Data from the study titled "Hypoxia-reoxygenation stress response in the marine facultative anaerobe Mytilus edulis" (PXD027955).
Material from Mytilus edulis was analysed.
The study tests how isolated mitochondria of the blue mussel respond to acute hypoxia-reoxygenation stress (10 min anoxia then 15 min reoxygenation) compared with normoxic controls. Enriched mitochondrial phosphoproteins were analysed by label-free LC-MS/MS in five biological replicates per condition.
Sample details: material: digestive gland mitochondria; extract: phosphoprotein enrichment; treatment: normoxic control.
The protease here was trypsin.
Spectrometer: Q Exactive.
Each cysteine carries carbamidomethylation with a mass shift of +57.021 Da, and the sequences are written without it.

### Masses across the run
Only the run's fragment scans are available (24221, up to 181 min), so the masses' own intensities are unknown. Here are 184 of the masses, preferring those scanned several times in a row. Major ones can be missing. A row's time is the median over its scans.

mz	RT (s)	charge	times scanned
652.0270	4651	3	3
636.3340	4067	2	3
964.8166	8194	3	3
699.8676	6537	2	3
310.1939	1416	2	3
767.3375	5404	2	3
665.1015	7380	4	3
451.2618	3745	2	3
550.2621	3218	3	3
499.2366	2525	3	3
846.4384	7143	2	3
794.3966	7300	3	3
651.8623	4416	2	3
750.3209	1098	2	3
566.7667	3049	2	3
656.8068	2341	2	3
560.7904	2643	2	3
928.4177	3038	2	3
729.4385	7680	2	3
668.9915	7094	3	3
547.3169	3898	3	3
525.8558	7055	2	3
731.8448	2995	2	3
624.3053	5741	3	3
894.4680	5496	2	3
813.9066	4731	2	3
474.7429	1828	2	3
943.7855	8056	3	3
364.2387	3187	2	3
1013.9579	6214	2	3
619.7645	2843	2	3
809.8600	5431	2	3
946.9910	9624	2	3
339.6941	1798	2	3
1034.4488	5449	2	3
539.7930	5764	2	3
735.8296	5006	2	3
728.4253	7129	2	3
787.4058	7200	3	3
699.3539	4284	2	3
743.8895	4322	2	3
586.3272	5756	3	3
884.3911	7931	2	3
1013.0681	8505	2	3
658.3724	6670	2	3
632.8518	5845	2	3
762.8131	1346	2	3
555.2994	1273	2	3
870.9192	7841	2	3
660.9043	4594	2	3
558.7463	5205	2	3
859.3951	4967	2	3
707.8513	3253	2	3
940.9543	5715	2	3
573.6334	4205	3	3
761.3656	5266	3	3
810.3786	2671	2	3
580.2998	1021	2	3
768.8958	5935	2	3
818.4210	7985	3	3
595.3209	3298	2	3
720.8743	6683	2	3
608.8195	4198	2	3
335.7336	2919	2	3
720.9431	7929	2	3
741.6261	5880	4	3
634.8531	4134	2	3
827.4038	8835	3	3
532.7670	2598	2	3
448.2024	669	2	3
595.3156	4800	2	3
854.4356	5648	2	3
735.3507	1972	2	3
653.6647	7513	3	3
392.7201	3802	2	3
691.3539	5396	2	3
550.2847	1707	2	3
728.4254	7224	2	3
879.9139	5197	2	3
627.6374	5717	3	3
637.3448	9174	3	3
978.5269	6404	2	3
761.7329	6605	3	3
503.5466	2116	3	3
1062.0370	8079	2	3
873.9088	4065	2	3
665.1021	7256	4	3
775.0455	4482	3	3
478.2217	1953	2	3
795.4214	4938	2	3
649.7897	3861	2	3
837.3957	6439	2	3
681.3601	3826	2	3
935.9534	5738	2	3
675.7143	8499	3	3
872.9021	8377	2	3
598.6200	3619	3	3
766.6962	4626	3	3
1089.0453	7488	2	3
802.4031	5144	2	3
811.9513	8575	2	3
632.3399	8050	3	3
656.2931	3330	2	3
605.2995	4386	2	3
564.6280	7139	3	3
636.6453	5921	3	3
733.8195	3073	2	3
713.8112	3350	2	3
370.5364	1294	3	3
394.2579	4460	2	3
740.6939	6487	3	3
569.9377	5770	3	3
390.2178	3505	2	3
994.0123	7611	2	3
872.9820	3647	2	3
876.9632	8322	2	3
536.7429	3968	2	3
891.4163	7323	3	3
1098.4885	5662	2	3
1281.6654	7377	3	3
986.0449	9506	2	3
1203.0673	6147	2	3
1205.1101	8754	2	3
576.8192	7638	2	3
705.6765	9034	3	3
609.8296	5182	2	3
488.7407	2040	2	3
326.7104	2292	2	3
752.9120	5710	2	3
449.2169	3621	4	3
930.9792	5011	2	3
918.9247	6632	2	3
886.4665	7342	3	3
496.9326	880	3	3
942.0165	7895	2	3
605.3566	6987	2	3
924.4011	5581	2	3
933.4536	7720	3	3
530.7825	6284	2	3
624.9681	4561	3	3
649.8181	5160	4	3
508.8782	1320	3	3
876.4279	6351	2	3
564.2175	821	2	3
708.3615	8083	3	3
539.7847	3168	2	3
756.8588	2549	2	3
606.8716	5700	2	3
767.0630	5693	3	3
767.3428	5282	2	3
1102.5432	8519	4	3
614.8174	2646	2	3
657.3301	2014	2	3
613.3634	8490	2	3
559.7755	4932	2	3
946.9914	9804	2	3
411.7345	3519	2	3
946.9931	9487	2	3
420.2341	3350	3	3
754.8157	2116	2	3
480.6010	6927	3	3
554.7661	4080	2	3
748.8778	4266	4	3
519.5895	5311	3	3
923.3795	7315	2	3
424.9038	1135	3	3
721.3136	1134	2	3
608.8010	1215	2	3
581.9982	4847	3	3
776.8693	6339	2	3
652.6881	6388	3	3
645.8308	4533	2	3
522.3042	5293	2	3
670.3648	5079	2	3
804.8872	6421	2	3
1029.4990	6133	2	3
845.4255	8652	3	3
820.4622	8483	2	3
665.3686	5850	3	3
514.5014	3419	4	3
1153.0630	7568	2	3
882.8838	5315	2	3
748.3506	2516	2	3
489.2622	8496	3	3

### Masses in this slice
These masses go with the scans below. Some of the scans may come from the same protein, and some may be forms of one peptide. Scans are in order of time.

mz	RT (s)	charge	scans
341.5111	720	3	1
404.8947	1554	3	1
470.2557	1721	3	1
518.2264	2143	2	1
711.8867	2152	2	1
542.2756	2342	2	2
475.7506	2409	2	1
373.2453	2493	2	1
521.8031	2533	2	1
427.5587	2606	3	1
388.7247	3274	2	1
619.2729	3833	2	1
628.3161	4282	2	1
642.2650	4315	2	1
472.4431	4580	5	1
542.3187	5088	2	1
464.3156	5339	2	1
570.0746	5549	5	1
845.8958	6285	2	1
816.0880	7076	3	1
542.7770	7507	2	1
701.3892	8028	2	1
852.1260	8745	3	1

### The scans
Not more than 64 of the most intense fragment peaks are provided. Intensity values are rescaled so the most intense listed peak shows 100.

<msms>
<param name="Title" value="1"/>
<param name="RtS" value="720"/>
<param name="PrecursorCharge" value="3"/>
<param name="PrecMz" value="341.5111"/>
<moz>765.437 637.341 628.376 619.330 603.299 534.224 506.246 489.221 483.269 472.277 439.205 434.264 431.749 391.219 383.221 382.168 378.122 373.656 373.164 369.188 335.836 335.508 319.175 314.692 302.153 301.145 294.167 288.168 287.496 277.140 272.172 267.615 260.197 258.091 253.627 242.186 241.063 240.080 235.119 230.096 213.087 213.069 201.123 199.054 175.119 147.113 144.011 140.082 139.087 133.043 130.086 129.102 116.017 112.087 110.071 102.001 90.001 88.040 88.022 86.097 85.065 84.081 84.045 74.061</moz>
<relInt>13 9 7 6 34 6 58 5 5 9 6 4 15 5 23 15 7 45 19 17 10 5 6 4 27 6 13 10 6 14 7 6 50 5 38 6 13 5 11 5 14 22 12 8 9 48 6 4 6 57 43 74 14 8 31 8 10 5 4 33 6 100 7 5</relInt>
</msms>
ID: CPHRPDLK
Estimated confidence: 99%
Also possible: none in contention
Protein: SLC3A1 (MEDL_48134, A0A8S3TWK2)
Assignments: y1^2+ at 74.061 | Imm-K-17 at 84.081 | Imm-L/I at 86.097 | Imm-D at 88.040 | Imm-H at 110.071 | Imm-R-17 at 112.087 | y1-18 at 129.102 | y1-17 at 130.086 | a1 at 133.043 | y1 at 147.113 | internal PD at 213.087 | a2 at 230.096 | internal PH at 235.119 | b2-18 at 240.080 | y2-18 at 242.186 | b2 at 258.091 | y2 at 260.197 | b4-17^2+ at 267.615 | y7^3+ at 288.168 | internal HR at 294.167 | y5^2+ at 314.692 | p-18^3+ at 335.508 | p-17^3+ at 335.836 | internal RPD at 369.188 | b6-18^2+ at 373.164 | b6-17^2+ at 373.656 | b6^2+ at 382.168 | y6^2+ at 383.221 | internal PHR at 391.219 | y7^2+ at 431.749 | y4 at 472.277 | internal HRPD at 506.246 | b4-17 at 534.224 | internal PHRPD at 603.299 | y5 at 628.376 | y6 at 765.437

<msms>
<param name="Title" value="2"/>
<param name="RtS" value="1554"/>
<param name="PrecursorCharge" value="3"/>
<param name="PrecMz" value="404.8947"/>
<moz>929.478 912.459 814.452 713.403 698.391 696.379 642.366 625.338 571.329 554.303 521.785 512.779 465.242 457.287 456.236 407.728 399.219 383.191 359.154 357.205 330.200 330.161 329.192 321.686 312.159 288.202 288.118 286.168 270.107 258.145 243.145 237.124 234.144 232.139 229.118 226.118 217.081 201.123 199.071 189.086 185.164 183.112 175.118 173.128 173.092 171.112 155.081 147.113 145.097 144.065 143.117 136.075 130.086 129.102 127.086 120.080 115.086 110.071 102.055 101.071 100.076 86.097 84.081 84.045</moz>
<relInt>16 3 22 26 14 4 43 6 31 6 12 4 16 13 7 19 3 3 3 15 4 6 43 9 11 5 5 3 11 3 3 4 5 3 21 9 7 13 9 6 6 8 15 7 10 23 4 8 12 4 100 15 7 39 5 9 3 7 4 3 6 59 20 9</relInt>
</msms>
ID: AVLDTAANKPGR
Estimated confidence: 99%
Also possible: none in contention
Protein: SLC3A1 (MEDL_48134, A0A8S3TWK2)
Assignments: Imm-K-17 at 84.081 | Imm-L/I at 86.097 | internal PG-28 at 127.086 | a2 at 143.117 | internal TA-28 at 145.097 | internal PG at 155.081 | b2 at 171.112 | internal TA at 173.092 | y1 at 175.118 | internal DT-28 at 189.086 | internal DT-18 at 199.071 | internal LD-28 at 201.123 | internal DT at 217.081 | internal LD at 229.118 | y2 at 232.139 | internal NK at 243.145 | internal DTA-18 at 270.107 | y5^2+ at 286.168 | internal DTA at 288.118 | y6^2+ at 321.686 | y3 at 329.192 | y7^2+ at 357.205 | internal DTAA at 359.154 | b4 at 399.219 | y8^2+ at 407.728 | y9-18^2+ at 456.236 | y4 at 457.287 | y9^2+ at 465.242 | y10-18^2+ at 512.779 | y10^2+ at 521.785 | y5-17 at 554.303 | y5 at 571.329 | y6-17 at 625.338 | y6 at 642.366 | y7-17 at 696.379 | y7 at 713.403 | y8 at 814.452 | y9 at 929.478

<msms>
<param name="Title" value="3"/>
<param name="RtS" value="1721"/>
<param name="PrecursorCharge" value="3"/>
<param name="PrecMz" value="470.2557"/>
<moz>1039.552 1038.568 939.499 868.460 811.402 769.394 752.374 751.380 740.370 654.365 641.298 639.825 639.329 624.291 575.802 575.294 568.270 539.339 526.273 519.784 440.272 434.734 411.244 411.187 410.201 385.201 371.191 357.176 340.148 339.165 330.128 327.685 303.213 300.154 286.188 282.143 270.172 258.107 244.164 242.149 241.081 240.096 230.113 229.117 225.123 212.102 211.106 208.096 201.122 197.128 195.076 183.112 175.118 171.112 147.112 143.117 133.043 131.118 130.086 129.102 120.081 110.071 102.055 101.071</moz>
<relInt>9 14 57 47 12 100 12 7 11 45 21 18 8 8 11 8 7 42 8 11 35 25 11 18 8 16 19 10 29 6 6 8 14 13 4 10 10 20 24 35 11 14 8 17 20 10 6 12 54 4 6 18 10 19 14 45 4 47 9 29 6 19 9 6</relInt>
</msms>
ID: IQEVAVDDVHRK
Estimated confidence: 99%
Also possible: none in contention
Protein: SLC3A1 (MEDL_48134, A0A8S3TWK2)
Assignments: Imm-Q at 101.071 | Imm-E at 102.055 | Imm-H at 110.071 | y1-18 at 129.102 | y1-17 at 130.086 | internal VA-28 at 143.117 | y1 at 147.112 | internal VA at 171.112 | internal EV-28 at 201.122 | internal EV-18 at 211.106 | b2-17 at 225.123 | internal EV at 229.117 | internal QE-28 at 230.113 | internal QE-18 at 240.096 | b2 at 242.149 | internal QE at 258.107 | y4^2+ at 270.172 | internal EVA-18 at 282.143 | y2-17 at 286.188 | internal EVA at 300.154 | y2 at 303.213 | y5^2+ at 327.685 | internal VDD at 330.128 | internal QEV-18 at 339.165 | internal QEV at 357.176 | b3 at 371.191 | y6^2+ at 385.201 | y7^2+ at 434.734 | y3 at 440.272 | y9^2+ at 519.784 | y4 at 539.339 | y11-18^2+ at 639.329 | y11-17^2+ at 639.825 | y5 at 654.365 | y6-18 at 751.380 | y6-17 at 752.374 | y6 at 769.394 | y7 at 868.460 | y8 at 939.499 | y9 at 1038.568

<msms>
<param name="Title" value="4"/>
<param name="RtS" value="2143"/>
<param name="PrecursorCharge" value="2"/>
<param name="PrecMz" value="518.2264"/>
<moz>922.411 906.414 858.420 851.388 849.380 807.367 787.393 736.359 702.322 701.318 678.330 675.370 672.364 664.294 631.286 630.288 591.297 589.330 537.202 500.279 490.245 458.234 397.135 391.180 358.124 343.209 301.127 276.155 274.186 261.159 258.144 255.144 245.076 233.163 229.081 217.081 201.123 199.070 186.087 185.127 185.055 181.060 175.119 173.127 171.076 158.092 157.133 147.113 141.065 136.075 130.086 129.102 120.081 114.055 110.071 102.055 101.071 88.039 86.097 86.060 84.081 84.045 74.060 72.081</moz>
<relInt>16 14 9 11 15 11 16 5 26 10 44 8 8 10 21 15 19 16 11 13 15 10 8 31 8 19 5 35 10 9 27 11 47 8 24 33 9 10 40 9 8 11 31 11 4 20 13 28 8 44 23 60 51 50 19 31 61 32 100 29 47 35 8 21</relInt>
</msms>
ID: [+42.0106]-ADESTVDEK
Estimated confidence: 99%
Also possible: none in contention
Protein: SLC3A1 (MEDL_48134, A0A8S3TWK2)
Assignments: Imm-V at 72.081 | Imm-T at 74.060 | Imm-E-18 at 84.045 | Imm-K-17 at 84.081 | a1 at 86.060 | Imm-D at 88.039 | Imm-E at 102.055 | b1 at 114.055 | y1-18 at 129.102 | y1-17 at 130.086 | y1 at 147.113 | b2 at 229.081 | y2-18 at 258.144 | y2 at 276.155 | b3 at 358.124 | y3 at 391.180 | y4 at 490.245 | y5 at 591.297 | y6 at 678.330 | y7 at 807.367

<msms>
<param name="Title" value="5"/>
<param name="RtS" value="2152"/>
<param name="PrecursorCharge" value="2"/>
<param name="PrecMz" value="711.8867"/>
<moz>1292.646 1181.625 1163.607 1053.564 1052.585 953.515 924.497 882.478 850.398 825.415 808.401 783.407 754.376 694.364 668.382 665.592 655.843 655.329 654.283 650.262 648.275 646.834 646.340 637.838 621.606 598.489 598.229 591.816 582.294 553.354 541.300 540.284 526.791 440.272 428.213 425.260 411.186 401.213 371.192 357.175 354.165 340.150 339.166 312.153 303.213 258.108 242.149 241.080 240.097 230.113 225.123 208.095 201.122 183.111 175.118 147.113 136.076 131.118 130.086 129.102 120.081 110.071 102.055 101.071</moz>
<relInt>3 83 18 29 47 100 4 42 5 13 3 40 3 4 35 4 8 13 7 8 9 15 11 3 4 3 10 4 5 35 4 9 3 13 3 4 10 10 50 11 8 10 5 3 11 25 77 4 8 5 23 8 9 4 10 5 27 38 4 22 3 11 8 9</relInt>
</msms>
ID: none found

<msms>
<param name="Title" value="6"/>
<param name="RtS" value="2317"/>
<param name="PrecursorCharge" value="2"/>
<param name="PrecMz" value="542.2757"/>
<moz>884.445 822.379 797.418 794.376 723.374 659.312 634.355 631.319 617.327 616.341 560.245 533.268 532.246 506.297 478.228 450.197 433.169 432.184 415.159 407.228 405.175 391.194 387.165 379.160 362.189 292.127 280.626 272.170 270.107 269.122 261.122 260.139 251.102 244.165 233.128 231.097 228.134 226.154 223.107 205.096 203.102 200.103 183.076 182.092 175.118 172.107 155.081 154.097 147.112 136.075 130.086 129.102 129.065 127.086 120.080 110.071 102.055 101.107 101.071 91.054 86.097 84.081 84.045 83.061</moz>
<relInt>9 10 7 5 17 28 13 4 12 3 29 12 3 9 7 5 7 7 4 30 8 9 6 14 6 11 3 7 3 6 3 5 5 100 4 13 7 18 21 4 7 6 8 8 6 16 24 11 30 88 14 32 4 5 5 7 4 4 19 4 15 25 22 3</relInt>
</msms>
ID: QASYQVYPK
Estimated confidence: 99%
Also possible: none in contention
Protein: SLC3A1 (MEDL_48134, A0A8S3TWK2)
Assignments: Imm-Q-17 at 84.045 | Imm-K-17 at 84.081 | a1 at 101.071 | Imm-K at 101.107 | y1-18 at 129.102 | y1-17 at 130.086 | Imm-Y at 136.075 | y1 at 147.112 | a2 at 172.107 | b2-18 at 182.092 | b2-17 at 183.076 | b2 at 200.103 | internal SY-28 at 223.107 | y2-18 at 226.154 | internal QV at 228.134 | internal YP-28 at 233.128 | y2 at 244.165 | internal SY at 251.102 | internal YP at 261.122 | b3-18 at 269.122 | b3-17 at 270.107 | internal YQ at 292.127 | internal SYQ at 379.160 | internal YQV at 391.194 | y3 at 407.228 | b4-18 at 432.184 | b4-17 at 433.169 | b4 at 450.197 | internal SYQV at 478.228 | y4 at 506.297 | p-18^2+ at 533.268 | b5-18 at 560.245 | y5-17 at 617.327 | y5 at 634.355 | b6-18 at 659.312 | y6 at 797.418 | b7-18 at 822.379 | y7 at 884.445

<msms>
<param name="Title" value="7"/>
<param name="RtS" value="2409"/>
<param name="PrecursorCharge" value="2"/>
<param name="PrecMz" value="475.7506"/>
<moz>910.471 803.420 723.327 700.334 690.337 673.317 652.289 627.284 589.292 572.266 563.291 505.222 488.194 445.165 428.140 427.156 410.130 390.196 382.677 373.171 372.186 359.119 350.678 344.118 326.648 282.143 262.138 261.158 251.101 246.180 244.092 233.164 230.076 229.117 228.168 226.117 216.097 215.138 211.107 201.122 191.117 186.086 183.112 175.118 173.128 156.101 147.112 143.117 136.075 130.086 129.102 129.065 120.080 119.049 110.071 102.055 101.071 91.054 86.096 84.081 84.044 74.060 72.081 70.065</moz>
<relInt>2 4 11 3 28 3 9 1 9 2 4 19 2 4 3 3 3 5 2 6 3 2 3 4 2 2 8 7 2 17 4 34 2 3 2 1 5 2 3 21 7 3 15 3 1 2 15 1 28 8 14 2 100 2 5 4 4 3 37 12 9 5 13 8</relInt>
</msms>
ID: FLTNGGDVK
Estimated confidence: 99%
Also possible: none in contention
Protein: SLC3A1 (MEDL_48134, A0A8S3TWK2)
Assignments: Imm-V at 72.081 | Imm-T at 74.060 | Imm-K-17 at 84.081 | Imm-L/I at 86.096 | Imm-F at 120.080 | y1-18 at 129.102 | y1-17 at 130.086 | y1 at 147.112 | internal LT at 215.138 | internal TN at 216.097 | y2-18 at 228.168 | internal GGD at 230.076 | a2 at 233.164 | y2 at 246.180 | b2 at 261.158 | internal NGGD at 344.118 | y6-17 at 572.266 | y6 at 589.292 | y7-17 at 673.317 | y7 at 690.337 | y8 at 803.420

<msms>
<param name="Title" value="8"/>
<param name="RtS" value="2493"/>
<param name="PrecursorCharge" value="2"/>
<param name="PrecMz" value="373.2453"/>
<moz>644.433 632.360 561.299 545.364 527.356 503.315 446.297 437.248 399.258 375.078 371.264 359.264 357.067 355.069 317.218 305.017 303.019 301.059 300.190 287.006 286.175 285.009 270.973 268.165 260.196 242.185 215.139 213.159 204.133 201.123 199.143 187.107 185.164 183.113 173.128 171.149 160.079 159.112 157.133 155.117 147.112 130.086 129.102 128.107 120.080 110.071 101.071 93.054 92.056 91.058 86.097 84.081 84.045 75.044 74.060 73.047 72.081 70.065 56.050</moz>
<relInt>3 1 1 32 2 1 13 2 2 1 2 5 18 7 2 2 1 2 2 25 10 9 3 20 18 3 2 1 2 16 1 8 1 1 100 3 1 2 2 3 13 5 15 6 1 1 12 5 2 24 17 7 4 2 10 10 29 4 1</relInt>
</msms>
ID: TVVSVLK
Estimated confidence: 99%
Also possible: none in contention
Protein: SLC3A1 (MEDL_48134, A0A8S3TWK2)
Assignments: Imm-V at 72.081 | a1 at 74.060 | Imm-K-17 at 84.081 | Imm-L/I at 86.097 | y1-18 at 129.102 | y1-17 at 130.086 | y1 at 147.112 | internal VS-28 at 159.112 | internal VV-28 at 171.149 | a2 at 173.128 | b2-18 at 183.113 | internal VL-28 at 185.164 | internal VS at 187.107 | internal VV at 199.143 | b2 at 201.123 | internal VL at 213.159 | y4-17^2+ at 215.139 | y2-18 at 242.185 | y2 at 260.196 | internal VVS-18 at 268.165 | internal VVS at 286.175 | b3 at 300.190 | y3 at 359.264 | internal VSVL at 399.258 | y4 at 446.297 | y5-18 at 527.356 | y5 at 545.364 | y6 at 644.433

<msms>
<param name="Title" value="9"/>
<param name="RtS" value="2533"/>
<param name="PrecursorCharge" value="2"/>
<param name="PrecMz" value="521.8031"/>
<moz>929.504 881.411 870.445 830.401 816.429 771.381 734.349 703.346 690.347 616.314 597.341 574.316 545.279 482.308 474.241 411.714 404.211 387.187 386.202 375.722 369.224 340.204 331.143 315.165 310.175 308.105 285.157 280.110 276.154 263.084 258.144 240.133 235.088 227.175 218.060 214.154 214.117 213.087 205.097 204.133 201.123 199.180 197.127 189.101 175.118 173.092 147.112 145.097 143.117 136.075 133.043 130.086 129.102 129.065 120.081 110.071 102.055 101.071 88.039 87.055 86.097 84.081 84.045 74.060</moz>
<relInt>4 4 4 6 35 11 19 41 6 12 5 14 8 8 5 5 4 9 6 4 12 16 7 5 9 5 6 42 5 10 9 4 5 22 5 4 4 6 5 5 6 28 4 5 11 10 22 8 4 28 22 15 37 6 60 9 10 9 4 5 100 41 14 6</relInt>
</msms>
ID: ILISAAQGNR
Estimated confidence: 99%
Also possible: none in contention
Protein: Annexin (MEDL_9613, A0A8S3QEI1)
Assignments: Imm-Q-17 at 84.045 | Imm-L/I at 86.097 | Imm-N at 87.055 | Imm-Q at 101.071 | y1 at 175.118 | a2 at 199.180 | b2 at 227.175 | y4 at 474.241 | y5 at 545.279 | y6 at 616.314 | y7 at 703.346 | y8 at 816.429

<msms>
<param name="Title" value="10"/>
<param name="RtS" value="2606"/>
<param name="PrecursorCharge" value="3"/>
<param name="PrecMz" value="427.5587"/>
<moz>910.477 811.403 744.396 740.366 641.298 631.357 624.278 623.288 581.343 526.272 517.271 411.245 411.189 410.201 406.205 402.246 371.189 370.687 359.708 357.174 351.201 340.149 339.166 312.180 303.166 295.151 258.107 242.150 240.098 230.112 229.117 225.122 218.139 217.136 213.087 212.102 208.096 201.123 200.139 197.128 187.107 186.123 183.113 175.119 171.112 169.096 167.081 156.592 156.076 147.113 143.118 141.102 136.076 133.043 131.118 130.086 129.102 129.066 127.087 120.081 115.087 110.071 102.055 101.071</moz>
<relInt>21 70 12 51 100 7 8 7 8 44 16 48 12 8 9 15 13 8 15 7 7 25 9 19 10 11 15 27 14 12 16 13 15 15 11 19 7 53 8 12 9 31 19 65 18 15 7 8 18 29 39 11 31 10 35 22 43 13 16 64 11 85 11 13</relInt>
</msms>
Compared with scan 3, the neutral mass is about 128.09 Da lighter. Shared peaks include that scan's b2 and b3. Moved by the same mass: scan 3's y2 to 175.119 (y1 here), y3 to 312.180 (y2 here), y4 to 411.245 (y3 here), y5 to 526.272 (y4 here), y6 to 641.298 (y5 here).
ID: IQEVAVDDVHR
Estimated confidence: 99%
Also possible: none in contention
Protein: SLC3A1 (MEDL_48134, A0A8S3TWK2)
Assignments: Imm-Q at 101.071 | Imm-E at 102.055 | Imm-H at 110.071 | internal VA-28 at 143.118 | y2^2+ at 156.592 | internal VA at 171.112 | y1 at 175.119 | internal EV-28 at 201.123 | b2-17 at 225.122 | internal EV at 229.117 | internal QE-28 at 230.112 | internal QE-18 at 240.098 | b2 at 242.150 | internal QE at 258.107 | y2-17 at 295.151 | y2 at 312.180 | internal QEV-18 at 339.166 | internal QEV at 357.174 | y6^2+ at 370.687 | b3 at 371.189 | y7^2+ at 406.205 | y3 at 411.245 | y4 at 526.272 | y5-18 at 623.288 | y5-17 at 624.278 | y5 at 641.298 | y6 at 740.366 | y7 at 811.403 | y8 at 910.477

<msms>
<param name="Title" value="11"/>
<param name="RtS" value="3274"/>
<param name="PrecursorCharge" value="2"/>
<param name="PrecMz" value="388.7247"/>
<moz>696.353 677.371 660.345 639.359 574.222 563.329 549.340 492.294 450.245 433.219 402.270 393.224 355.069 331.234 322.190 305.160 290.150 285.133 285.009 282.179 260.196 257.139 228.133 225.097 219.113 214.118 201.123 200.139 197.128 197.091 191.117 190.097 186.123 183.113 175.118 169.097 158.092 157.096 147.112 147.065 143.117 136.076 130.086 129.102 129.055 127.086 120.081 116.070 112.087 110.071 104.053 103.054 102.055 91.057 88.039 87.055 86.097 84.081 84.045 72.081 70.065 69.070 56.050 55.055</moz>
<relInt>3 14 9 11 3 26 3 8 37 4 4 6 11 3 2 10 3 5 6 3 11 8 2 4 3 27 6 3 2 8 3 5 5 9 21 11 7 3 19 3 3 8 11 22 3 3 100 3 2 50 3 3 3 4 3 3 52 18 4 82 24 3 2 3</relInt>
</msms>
ID: VNIGAFR
Estimated confidence: 99%
Also possible: none in contention
Protein: COP9 signalosome complex subunit 5 (MEDL_62249, A0A8S3V759)
Assignments: Imm-V at 72.081 | Imm-L/I at 86.097 | Imm-N at 87.055 | Imm-R-17 at 112.087 | Imm-F at 120.081 | y1-17 at 158.092 | y1 at 175.118 | a2 at 186.123 | internal AF-28 at 191.117 | b2-17 at 197.091 | internal NI-28 at 200.139 | b2 at 214.118 | internal AF at 219.113 | internal NI at 228.133 | y2-17 at 305.160 | y2 at 322.190 | y3 at 393.224 | y4-17 at 433.219 | y4 at 450.245 | y5 at 563.329 | y6-17 at 660.345 | y6 at 677.371

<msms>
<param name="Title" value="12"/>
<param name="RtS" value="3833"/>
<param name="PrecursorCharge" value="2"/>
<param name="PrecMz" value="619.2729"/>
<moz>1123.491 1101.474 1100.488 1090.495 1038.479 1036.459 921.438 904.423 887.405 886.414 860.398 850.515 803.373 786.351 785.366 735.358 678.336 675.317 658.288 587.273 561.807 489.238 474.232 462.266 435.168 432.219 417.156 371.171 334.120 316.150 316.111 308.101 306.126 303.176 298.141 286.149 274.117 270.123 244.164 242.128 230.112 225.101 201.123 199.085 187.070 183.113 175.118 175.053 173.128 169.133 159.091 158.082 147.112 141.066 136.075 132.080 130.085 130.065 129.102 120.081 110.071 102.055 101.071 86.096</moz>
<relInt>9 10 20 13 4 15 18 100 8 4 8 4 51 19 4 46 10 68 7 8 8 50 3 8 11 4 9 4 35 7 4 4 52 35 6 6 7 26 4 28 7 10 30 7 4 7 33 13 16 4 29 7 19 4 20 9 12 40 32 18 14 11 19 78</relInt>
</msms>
ID: M[+15.9949]WTQWGEQR
Estimated confidence: 99%
Also possible: none in contention
Protein: ERV29 (MEDL_10644, A0A8S3QGC0)
Assignments: Imm-Q at 101.071 | Imm-E at 102.055 | Imm-W at 159.091 | y1 at 175.118 | internal GE at 187.070 | internal TQ at 230.112 | b2-64 at 270.123 | y2-17 at 286.149 | y2 at 303.176 | a2 at 306.126 | b2-18 at 316.111 | b2 at 334.120 | b3-64 at 371.171 | b3-18 at 417.156 | y3 at 432.219 | b3 at 435.168 | y4 at 489.238 | p-64^2+ at 587.273 | y5-17 at 658.288 | y5 at 675.317 | y6-18 at 785.366 | y6-17 at 786.351 | y6 at 803.373 | y7-18 at 886.414 | y7 at 904.423 | y8 at 1090.495

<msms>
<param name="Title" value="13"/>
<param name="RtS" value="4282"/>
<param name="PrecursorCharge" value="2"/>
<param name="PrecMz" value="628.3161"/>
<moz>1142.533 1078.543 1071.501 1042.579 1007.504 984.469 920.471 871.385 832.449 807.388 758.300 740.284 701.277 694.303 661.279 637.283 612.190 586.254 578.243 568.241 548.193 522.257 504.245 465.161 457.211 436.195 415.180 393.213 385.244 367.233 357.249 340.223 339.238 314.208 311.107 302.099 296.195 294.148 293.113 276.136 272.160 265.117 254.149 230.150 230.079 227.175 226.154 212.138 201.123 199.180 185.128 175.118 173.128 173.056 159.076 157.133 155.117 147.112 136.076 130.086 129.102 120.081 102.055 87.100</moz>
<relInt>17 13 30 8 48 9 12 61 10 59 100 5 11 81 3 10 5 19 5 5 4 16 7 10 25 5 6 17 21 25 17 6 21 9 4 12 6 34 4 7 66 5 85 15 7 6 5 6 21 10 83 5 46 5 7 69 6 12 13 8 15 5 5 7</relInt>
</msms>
ID: IASLIGDEYM[+15.9949]K
Estimated confidence: 99%
Also possible: none in contention
Protein: SLC3A1 (MEDL_48134, A0A8S3TWK2)
Assignments: Imm-E at 102.055 | y1-18 at 129.102 | y1-17 at 130.086 | Imm-Y at 136.076 | y1 at 147.112 | a2 at 157.133 | internal AS at 159.076 | internal GD at 173.056 | internal SL-28 at 173.128 | b2 at 185.128 | internal LI-28 at 199.180 | internal SL at 201.123 | internal LI at 227.175 | y2-64 at 230.150 | b3-18 at 254.149 | internal EY-28 at 265.117 | b3 at 272.160 | y2-18 at 276.136 | internal EY at 293.113 | y2 at 294.148 | internal SLI-18 at 296.195 | internal GDE at 302.099 | internal YM[+15.9949] at 311.107 | internal SLI at 314.208 | a4 at 357.249 | b4-18 at 367.233 | b4 at 385.244 | y3-64 at 393.213 | internal IGDE at 415.180 | y7^2+ at 436.195 | y3 at 457.211 | internal GDEY at 465.161 | y4-64 at 522.257 | y4-18 at 568.241 | y4 at 586.254 | y5-64 at 637.283 | y6-64 at 694.303 | y5 at 701.277 | y6-18 at 740.284 | y6 at 758.300 | y7-64 at 807.388 | y7 at 871.385 | y8-64 at 920.471 | y8 at 984.469 | y9-64 at 1007.504 | y9 at 1071.501 | y10-64 at 1078.543 | y10 at 1142.533

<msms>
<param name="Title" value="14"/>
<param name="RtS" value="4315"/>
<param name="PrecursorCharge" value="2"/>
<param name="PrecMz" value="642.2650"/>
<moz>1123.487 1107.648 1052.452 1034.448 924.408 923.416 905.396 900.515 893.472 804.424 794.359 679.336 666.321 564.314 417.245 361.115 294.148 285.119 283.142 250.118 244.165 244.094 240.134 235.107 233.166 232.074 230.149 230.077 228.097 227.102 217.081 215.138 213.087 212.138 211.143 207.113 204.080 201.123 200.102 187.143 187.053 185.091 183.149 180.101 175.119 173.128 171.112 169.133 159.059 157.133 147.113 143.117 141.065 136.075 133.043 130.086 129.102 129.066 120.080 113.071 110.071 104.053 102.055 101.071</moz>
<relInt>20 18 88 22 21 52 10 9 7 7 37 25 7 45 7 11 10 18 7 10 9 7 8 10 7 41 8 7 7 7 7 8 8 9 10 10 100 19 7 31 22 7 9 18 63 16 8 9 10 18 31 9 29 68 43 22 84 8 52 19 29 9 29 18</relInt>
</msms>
ID: CAEEDDFLER
Estimated confidence: 99%
Also possible: none in contention
Protein: Annexin (MEDL_9613, A0A8S3QEI1)
Assignments: Imm-E at 102.055 | Imm-F at 120.080 | a1 at 133.043 | y1 at 175.119 | a2 at 204.080 | b2 at 232.074 | b3 at 361.115 | y3 at 417.245 | y4 at 564.314 | y5 at 679.336 | y6 at 794.359 | y7-18 at 905.396 | y7 at 923.416 | y8-18 at 1034.448 | y8 at 1052.452 | y9 at 1123.487

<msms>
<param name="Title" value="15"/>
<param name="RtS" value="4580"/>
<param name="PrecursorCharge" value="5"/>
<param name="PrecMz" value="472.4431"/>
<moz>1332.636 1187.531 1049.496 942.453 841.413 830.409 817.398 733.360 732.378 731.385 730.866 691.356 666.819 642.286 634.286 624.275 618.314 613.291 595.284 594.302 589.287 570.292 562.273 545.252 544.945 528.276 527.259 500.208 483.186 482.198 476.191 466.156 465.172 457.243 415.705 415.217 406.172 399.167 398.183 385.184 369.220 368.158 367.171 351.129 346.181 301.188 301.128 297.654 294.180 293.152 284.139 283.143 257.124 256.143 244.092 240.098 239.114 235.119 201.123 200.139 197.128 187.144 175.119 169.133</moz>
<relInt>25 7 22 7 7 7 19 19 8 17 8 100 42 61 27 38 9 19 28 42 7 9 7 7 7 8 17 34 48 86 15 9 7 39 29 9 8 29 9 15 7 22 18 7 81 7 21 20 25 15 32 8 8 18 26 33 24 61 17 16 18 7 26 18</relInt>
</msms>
ID: QQQDILTAKPWDKDPHYFK
Estimated confidence: 99%
Also possible: none in contention
Protein: COP9 signalosome complex subunit 5 (MEDL_62249, A0A8S3V759)
Assignments: internal AK at 200.139 | internal PH at 235.119 | b2-18 at 239.114 | b2-17 at 240.098 | internal QD at 244.092 | internal PW-28 at 256.143 | b2 at 257.124 | internal PW at 284.139 | y2 at 294.180 | y4^2+ at 297.654 | internal HY at 301.128 | internal TAK at 301.188 | y5^2+ at 346.181 | b3-18 at 367.171 | b3-17 at 368.158 | b3 at 385.184 | internal PHY at 398.183 | internal PWD at 399.167 | y3 at 457.243 | b4-18 at 482.198 | b4-17 at 483.186 | b4 at 500.208 | internal KPWD at 527.259 | y13^3+ at 544.945 | internal PHYF at 545.252 | y4 at 594.302 | b5-18 at 595.284 | b5 at 613.291 | internal PWDKD at 642.286 | y10^2+ at 666.819 | y5 at 691.356 | y11^2+ at 730.866 | y8 at 1049.496 | y10 at 1332.636

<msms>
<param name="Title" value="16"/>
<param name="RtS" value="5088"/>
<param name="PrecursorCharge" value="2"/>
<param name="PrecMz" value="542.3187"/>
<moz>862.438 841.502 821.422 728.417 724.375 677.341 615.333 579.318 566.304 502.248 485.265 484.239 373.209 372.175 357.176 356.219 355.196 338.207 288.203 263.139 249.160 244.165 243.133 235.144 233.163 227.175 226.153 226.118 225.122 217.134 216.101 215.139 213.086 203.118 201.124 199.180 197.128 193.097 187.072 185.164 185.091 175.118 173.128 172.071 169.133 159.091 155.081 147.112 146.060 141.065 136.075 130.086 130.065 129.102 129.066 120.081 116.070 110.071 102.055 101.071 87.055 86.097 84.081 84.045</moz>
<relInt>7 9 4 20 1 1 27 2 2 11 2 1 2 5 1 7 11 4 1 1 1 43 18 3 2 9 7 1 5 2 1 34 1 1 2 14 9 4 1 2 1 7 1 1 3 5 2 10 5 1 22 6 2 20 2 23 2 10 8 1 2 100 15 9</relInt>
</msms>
ID: ELIIIEEPK
Estimated confidence: 99%
Also possible: none in contention
Protein: PIEZO1_2 (MEDL_60183, A0A8S3URJ4)
Assignments: Imm-E-18 at 84.045 | Imm-K-17 at 84.081 | Imm-L/I at 86.097 | a1 at 102.055 | y1-18 at 129.102 | y1-17 at 130.086 | y1 at 147.112 | internal LI-28 at 199.180 | a2 at 215.139 | b2-18 at 225.122 | y2-18 at 226.153 | internal LI at 227.175 | b2 at 243.133 | y2 at 244.165 | b3-18 at 338.207 | y3-18 at 355.196 | b3 at 356.219 | internal IEE at 372.175 | y3 at 373.209 | y4-18 at 484.239 | y4 at 502.248 | y5 at 615.333 | y6 at 728.417 | y7 at 841.502

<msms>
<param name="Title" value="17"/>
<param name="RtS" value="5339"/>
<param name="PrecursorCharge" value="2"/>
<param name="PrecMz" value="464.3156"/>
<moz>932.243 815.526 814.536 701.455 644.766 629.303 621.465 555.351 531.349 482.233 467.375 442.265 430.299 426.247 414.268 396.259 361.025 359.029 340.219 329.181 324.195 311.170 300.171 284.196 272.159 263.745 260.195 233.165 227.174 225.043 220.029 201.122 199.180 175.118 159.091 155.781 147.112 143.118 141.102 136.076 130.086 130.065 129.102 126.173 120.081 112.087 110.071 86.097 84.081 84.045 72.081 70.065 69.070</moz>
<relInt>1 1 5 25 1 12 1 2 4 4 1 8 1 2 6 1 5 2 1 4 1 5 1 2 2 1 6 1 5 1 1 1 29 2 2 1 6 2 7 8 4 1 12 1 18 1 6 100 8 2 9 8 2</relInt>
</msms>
ID: IIGLTGIIK
Estimated confidence: 95%
Also possible: none in contention
Protein: PIEZO1_2 (MEDL_60183, A0A8S3URJ4)
Assignments: Imm-K-17 at 84.081 | Imm-L/I at 86.097 | y1-18 at 129.102 | y1-17 at 130.086 | y1 at 147.112 | a2 at 199.180 | b2 at 227.174 | y2 at 260.195 | internal GLT at 272.159 | b3 at 284.196 | internal GLTG at 329.181 | y4 at 430.299 | y5 at 531.349 | b6 at 555.351 | y7 at 701.455 | y8 at 814.536

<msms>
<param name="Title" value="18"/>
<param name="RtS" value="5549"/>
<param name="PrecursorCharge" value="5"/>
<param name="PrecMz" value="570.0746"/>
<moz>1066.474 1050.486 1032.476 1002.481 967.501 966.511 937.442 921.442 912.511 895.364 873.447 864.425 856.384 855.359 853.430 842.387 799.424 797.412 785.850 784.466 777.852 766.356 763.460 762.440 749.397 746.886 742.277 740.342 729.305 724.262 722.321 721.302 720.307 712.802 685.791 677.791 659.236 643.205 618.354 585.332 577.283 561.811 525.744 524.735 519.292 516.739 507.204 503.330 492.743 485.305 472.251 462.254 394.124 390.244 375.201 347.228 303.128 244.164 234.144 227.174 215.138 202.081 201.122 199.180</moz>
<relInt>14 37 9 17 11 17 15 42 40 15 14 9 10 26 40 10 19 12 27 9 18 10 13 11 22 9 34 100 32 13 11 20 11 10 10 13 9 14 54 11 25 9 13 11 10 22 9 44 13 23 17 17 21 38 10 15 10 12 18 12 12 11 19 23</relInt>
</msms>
ID: ISNTLM[+15.9949]HVFHSDGDLIEGDMDLSKR
Estimated confidence: 90%
Also possible: none in contention
Protein: SLC3A1 (MEDL_48134, A0A8S3TWK2)
Assignments: b2 at 201.122 | internal SNT at 303.128 | y6^2+ at 375.201 | y3 at 390.244 | y4 at 503.330 | y9-18^2+ at 516.739 | y9^2+ at 525.744 | y5 at 618.354 | y6 at 749.397 | b14^2+ at 785.850 | b15^2+ at 842.387 | y7 at 864.425 | y8 at 921.442 | y9-18 at 1032.476 | y9 at 1050.486

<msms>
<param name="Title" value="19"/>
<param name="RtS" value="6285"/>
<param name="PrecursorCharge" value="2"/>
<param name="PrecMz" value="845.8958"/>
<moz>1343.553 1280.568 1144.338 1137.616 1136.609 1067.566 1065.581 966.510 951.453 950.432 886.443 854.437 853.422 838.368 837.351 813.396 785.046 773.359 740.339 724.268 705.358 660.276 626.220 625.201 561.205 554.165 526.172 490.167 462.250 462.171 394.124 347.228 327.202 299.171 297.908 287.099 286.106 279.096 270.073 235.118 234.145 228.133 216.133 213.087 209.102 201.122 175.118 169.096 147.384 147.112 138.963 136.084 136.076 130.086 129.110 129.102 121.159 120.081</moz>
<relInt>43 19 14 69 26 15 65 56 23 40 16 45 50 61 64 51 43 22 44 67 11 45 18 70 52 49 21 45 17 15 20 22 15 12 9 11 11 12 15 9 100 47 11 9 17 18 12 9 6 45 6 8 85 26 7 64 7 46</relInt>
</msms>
ID: not identified

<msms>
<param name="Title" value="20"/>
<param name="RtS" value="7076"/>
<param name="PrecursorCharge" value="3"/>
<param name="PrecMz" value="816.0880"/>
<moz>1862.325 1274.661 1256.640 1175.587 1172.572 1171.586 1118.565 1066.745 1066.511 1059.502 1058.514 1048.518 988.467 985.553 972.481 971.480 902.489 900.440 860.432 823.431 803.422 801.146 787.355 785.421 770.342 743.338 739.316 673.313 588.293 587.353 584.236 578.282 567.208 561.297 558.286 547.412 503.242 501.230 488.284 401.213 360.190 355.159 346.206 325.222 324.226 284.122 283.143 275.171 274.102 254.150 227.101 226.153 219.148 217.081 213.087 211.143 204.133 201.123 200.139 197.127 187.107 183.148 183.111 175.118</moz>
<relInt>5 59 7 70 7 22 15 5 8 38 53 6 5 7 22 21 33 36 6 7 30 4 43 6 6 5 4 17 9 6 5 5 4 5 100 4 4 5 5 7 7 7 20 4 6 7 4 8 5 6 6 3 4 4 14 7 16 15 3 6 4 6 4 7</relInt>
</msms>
ID: unidentified

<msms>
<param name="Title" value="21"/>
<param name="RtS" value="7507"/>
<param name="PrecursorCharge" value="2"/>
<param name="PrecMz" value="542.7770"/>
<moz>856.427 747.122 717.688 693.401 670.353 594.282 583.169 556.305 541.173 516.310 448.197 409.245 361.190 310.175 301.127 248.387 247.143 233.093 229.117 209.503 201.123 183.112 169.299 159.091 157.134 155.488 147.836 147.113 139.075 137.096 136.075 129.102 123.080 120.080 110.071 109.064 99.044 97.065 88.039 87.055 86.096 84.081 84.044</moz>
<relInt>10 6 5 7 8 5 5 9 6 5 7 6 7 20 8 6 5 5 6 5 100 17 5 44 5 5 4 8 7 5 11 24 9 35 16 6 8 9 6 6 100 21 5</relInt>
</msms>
ID: DLWNFVYK
Estimated confidence: 99%
Also possible: none in contention
Protein: TRAPPC6 (MEDL_14079, A0A8S3QXF9)
Assignments: Imm-K-17 at 84.081 | Imm-L/I at 86.096 | Imm-N at 87.055 | a1 at 88.039 | Imm-F at 120.080 | y1-18 at 129.102 | Imm-Y at 136.075 | y1 at 147.113 | Imm-W at 159.091 | a2 at 201.123 | b2 at 229.117 | internal FV at 247.143 | internal WN at 301.127 | y2 at 310.175 | y3 at 409.245 | internal WNF at 448.197 | y4 at 556.305 | y5 at 670.353 | y6 at 856.427

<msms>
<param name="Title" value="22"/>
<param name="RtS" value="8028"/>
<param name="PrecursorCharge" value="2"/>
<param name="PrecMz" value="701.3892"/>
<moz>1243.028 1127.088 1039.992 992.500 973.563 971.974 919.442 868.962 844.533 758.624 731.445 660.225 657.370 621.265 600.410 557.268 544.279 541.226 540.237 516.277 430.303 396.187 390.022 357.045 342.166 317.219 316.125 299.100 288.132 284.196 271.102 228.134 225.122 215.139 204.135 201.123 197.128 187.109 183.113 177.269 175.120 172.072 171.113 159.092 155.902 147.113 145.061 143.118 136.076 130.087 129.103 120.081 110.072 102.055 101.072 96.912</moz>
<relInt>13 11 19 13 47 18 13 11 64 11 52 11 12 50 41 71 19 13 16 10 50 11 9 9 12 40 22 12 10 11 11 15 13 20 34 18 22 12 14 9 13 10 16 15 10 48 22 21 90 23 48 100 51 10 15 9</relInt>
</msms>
ID: SGGNLEIMGLLLGK
Estimated confidence: 99%
Also possible: none in contention
Protein: COP9 signalosome complex subunit 5 (MEDL_62249, A0A8S3V759)
Assignments: Imm-E at 102.055 | y1-18 at 129.103 | y1-17 at 130.087 | b2 at 145.061 | y1 at 147.113 | y2-17 at 187.109 | y2 at 204.135 | internal GLL at 284.196 | a4 at 288.132 | b4-17 at 299.100 | b4 at 316.125 | y3 at 317.219 | y4 at 430.303 | b6-18 at 540.237 | b6-17 at 541.226 | y6 at 600.410 | y7 at 731.445 | y8 at 844.533

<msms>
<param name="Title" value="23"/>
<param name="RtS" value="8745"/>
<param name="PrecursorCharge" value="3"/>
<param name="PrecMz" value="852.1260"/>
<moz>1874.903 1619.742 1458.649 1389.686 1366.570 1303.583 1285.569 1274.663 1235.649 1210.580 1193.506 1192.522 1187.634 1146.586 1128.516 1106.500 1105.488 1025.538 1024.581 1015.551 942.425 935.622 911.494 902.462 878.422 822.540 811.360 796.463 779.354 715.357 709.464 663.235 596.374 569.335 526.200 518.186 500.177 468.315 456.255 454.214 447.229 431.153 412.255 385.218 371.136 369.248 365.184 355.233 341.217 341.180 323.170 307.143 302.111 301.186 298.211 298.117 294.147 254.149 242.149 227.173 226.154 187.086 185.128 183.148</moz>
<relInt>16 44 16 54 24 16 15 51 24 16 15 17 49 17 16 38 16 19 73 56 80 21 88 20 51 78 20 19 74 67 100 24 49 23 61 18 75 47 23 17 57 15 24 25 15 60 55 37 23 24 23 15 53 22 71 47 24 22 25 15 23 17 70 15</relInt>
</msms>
ID: ALLAVQILLPGVSSSYYGDEIAM[+15.9949]K
Estimated confidence: 90%
Also possible: none in contention
Protein: SLC3A1 (MEDL_48134, A0A8S3TWK2)
Assignments: b2 at 185.128 | internal PGV at 254.149 | y2 at 294.147 | b3 at 298.211 | y3-64 at 301.186 | internal PGVS at 341.180 | internal VQI at 341.217 | internal QIL at 355.233 | y3 at 365.184 | b4 at 369.248 | internal LAVQ at 412.255 | b5 at 468.315 | b6 at 596.374 | b7 at 709.464 | y7-64 at 715.357 | y7 at 779.354 | b8 at 822.540 | y8-64 at 878.422 | b9 at 935.622 | y8 at 942.425 | y9 at 1105.488 | y10-64 at 1128.516 | y10 at 1192.522 | y12 at 1366.570 | y15 at 1619.742

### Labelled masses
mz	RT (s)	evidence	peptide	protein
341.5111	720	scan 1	CPHRPDLK	SLC3A1 (A0A8S3TWK2)
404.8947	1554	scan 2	AVLDTAANKPGR	SLC3A1 (A0A8S3TWK2)
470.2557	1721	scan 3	IQEVAVDDVHRK	SLC3A1 (A0A8S3TWK2)
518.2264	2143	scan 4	[+42.0106]-ADESTVDEK	SLC3A1 (A0A8S3TWK2)
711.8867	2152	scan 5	no label	-
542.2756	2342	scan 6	QASYQVYPK	SLC3A1 (A0A8S3TWK2)
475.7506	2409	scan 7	FLTNGGDVK	SLC3A1 (A0A8S3TWK2)
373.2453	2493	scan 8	TVVSVLK	SLC3A1 (A0A8S3TWK2)
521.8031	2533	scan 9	ILISAAQGNR	Annexin (A0A8S3QEI1)
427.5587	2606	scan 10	IQEVAVDDVHR	SLC3A1 (A0A8S3TWK2)
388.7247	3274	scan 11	VNIGAFR	COP9 signalosome complex subunit 5 (A0A8S3V759)
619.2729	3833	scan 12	M[+15.9949]WTQWGEQR	ERV29 (A0A8S3QGC0)
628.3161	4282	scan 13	IASLIGDEYM[+15.9949]K	SLC3A1 (A0A8S3TWK2)
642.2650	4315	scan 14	CAEEDDFLER	Annexin (A0A8S3QEI1)
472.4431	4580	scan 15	QQQDILTAKPWDKDPHYFK	COP9 signalosome complex subunit 5 (A0A8S3V759)
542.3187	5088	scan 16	ELIIIEEPK	PIEZO1_2 (A0A8S3URJ4)
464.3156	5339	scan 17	IIGLTGIIK	PIEZO1_2 (A0A8S3URJ4)
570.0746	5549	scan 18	ISNTLM[+15.9949]HVFHSDGDLIEGDMDLSKR	SLC3A1 (A0A8S3TWK2)
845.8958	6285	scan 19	no label	-
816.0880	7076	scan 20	no label	-
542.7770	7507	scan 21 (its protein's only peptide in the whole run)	DLWNFVYK	TRAPPC6 (A0A8S3QXF9) (rests on one peptide)
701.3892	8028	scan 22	SGGNLEIMGLLLGK	COP9 signalosome complex subunit 5 (A0A8S3V759)
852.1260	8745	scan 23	ALLAVQILLPGVSSSYYGDEIAM[+15.9949]K	SLC3A1 (A0A8S3TWK2)

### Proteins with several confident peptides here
- Scans 1, 2, 3, 4, 6, 7, 8, 10, 13, 18 and 23: 11 peptides of SLC3A1 (MEDL_48134, A0A8S3TWK2). These scans cover residues 2-10, 37-45, 107-114, 119-127, 384-395, 446-457, 469-503, 595-601 and 639-663 of its 678 residues.
- Scans 9 and 14: 2 peptides of Annexin (MEDL_9613, A0A8S3QEI1). These scans cover residues 135-144 and 342-351 of its 515 residues.
- Scans 11, 15 and 22: 3 peptides of COP9 signalosome complex subunit 5 (MEDL_62249, A0A8S3V759). These scans cover residues 32-50, 68-81 and 178-184 of its 332 residues.
- Scans 16 and 17: 2 peptides of PIEZO1_2 (MEDL_60183, A0A8S3URJ4). These scans cover residues 209-217 and 262-270 of its 551 residues.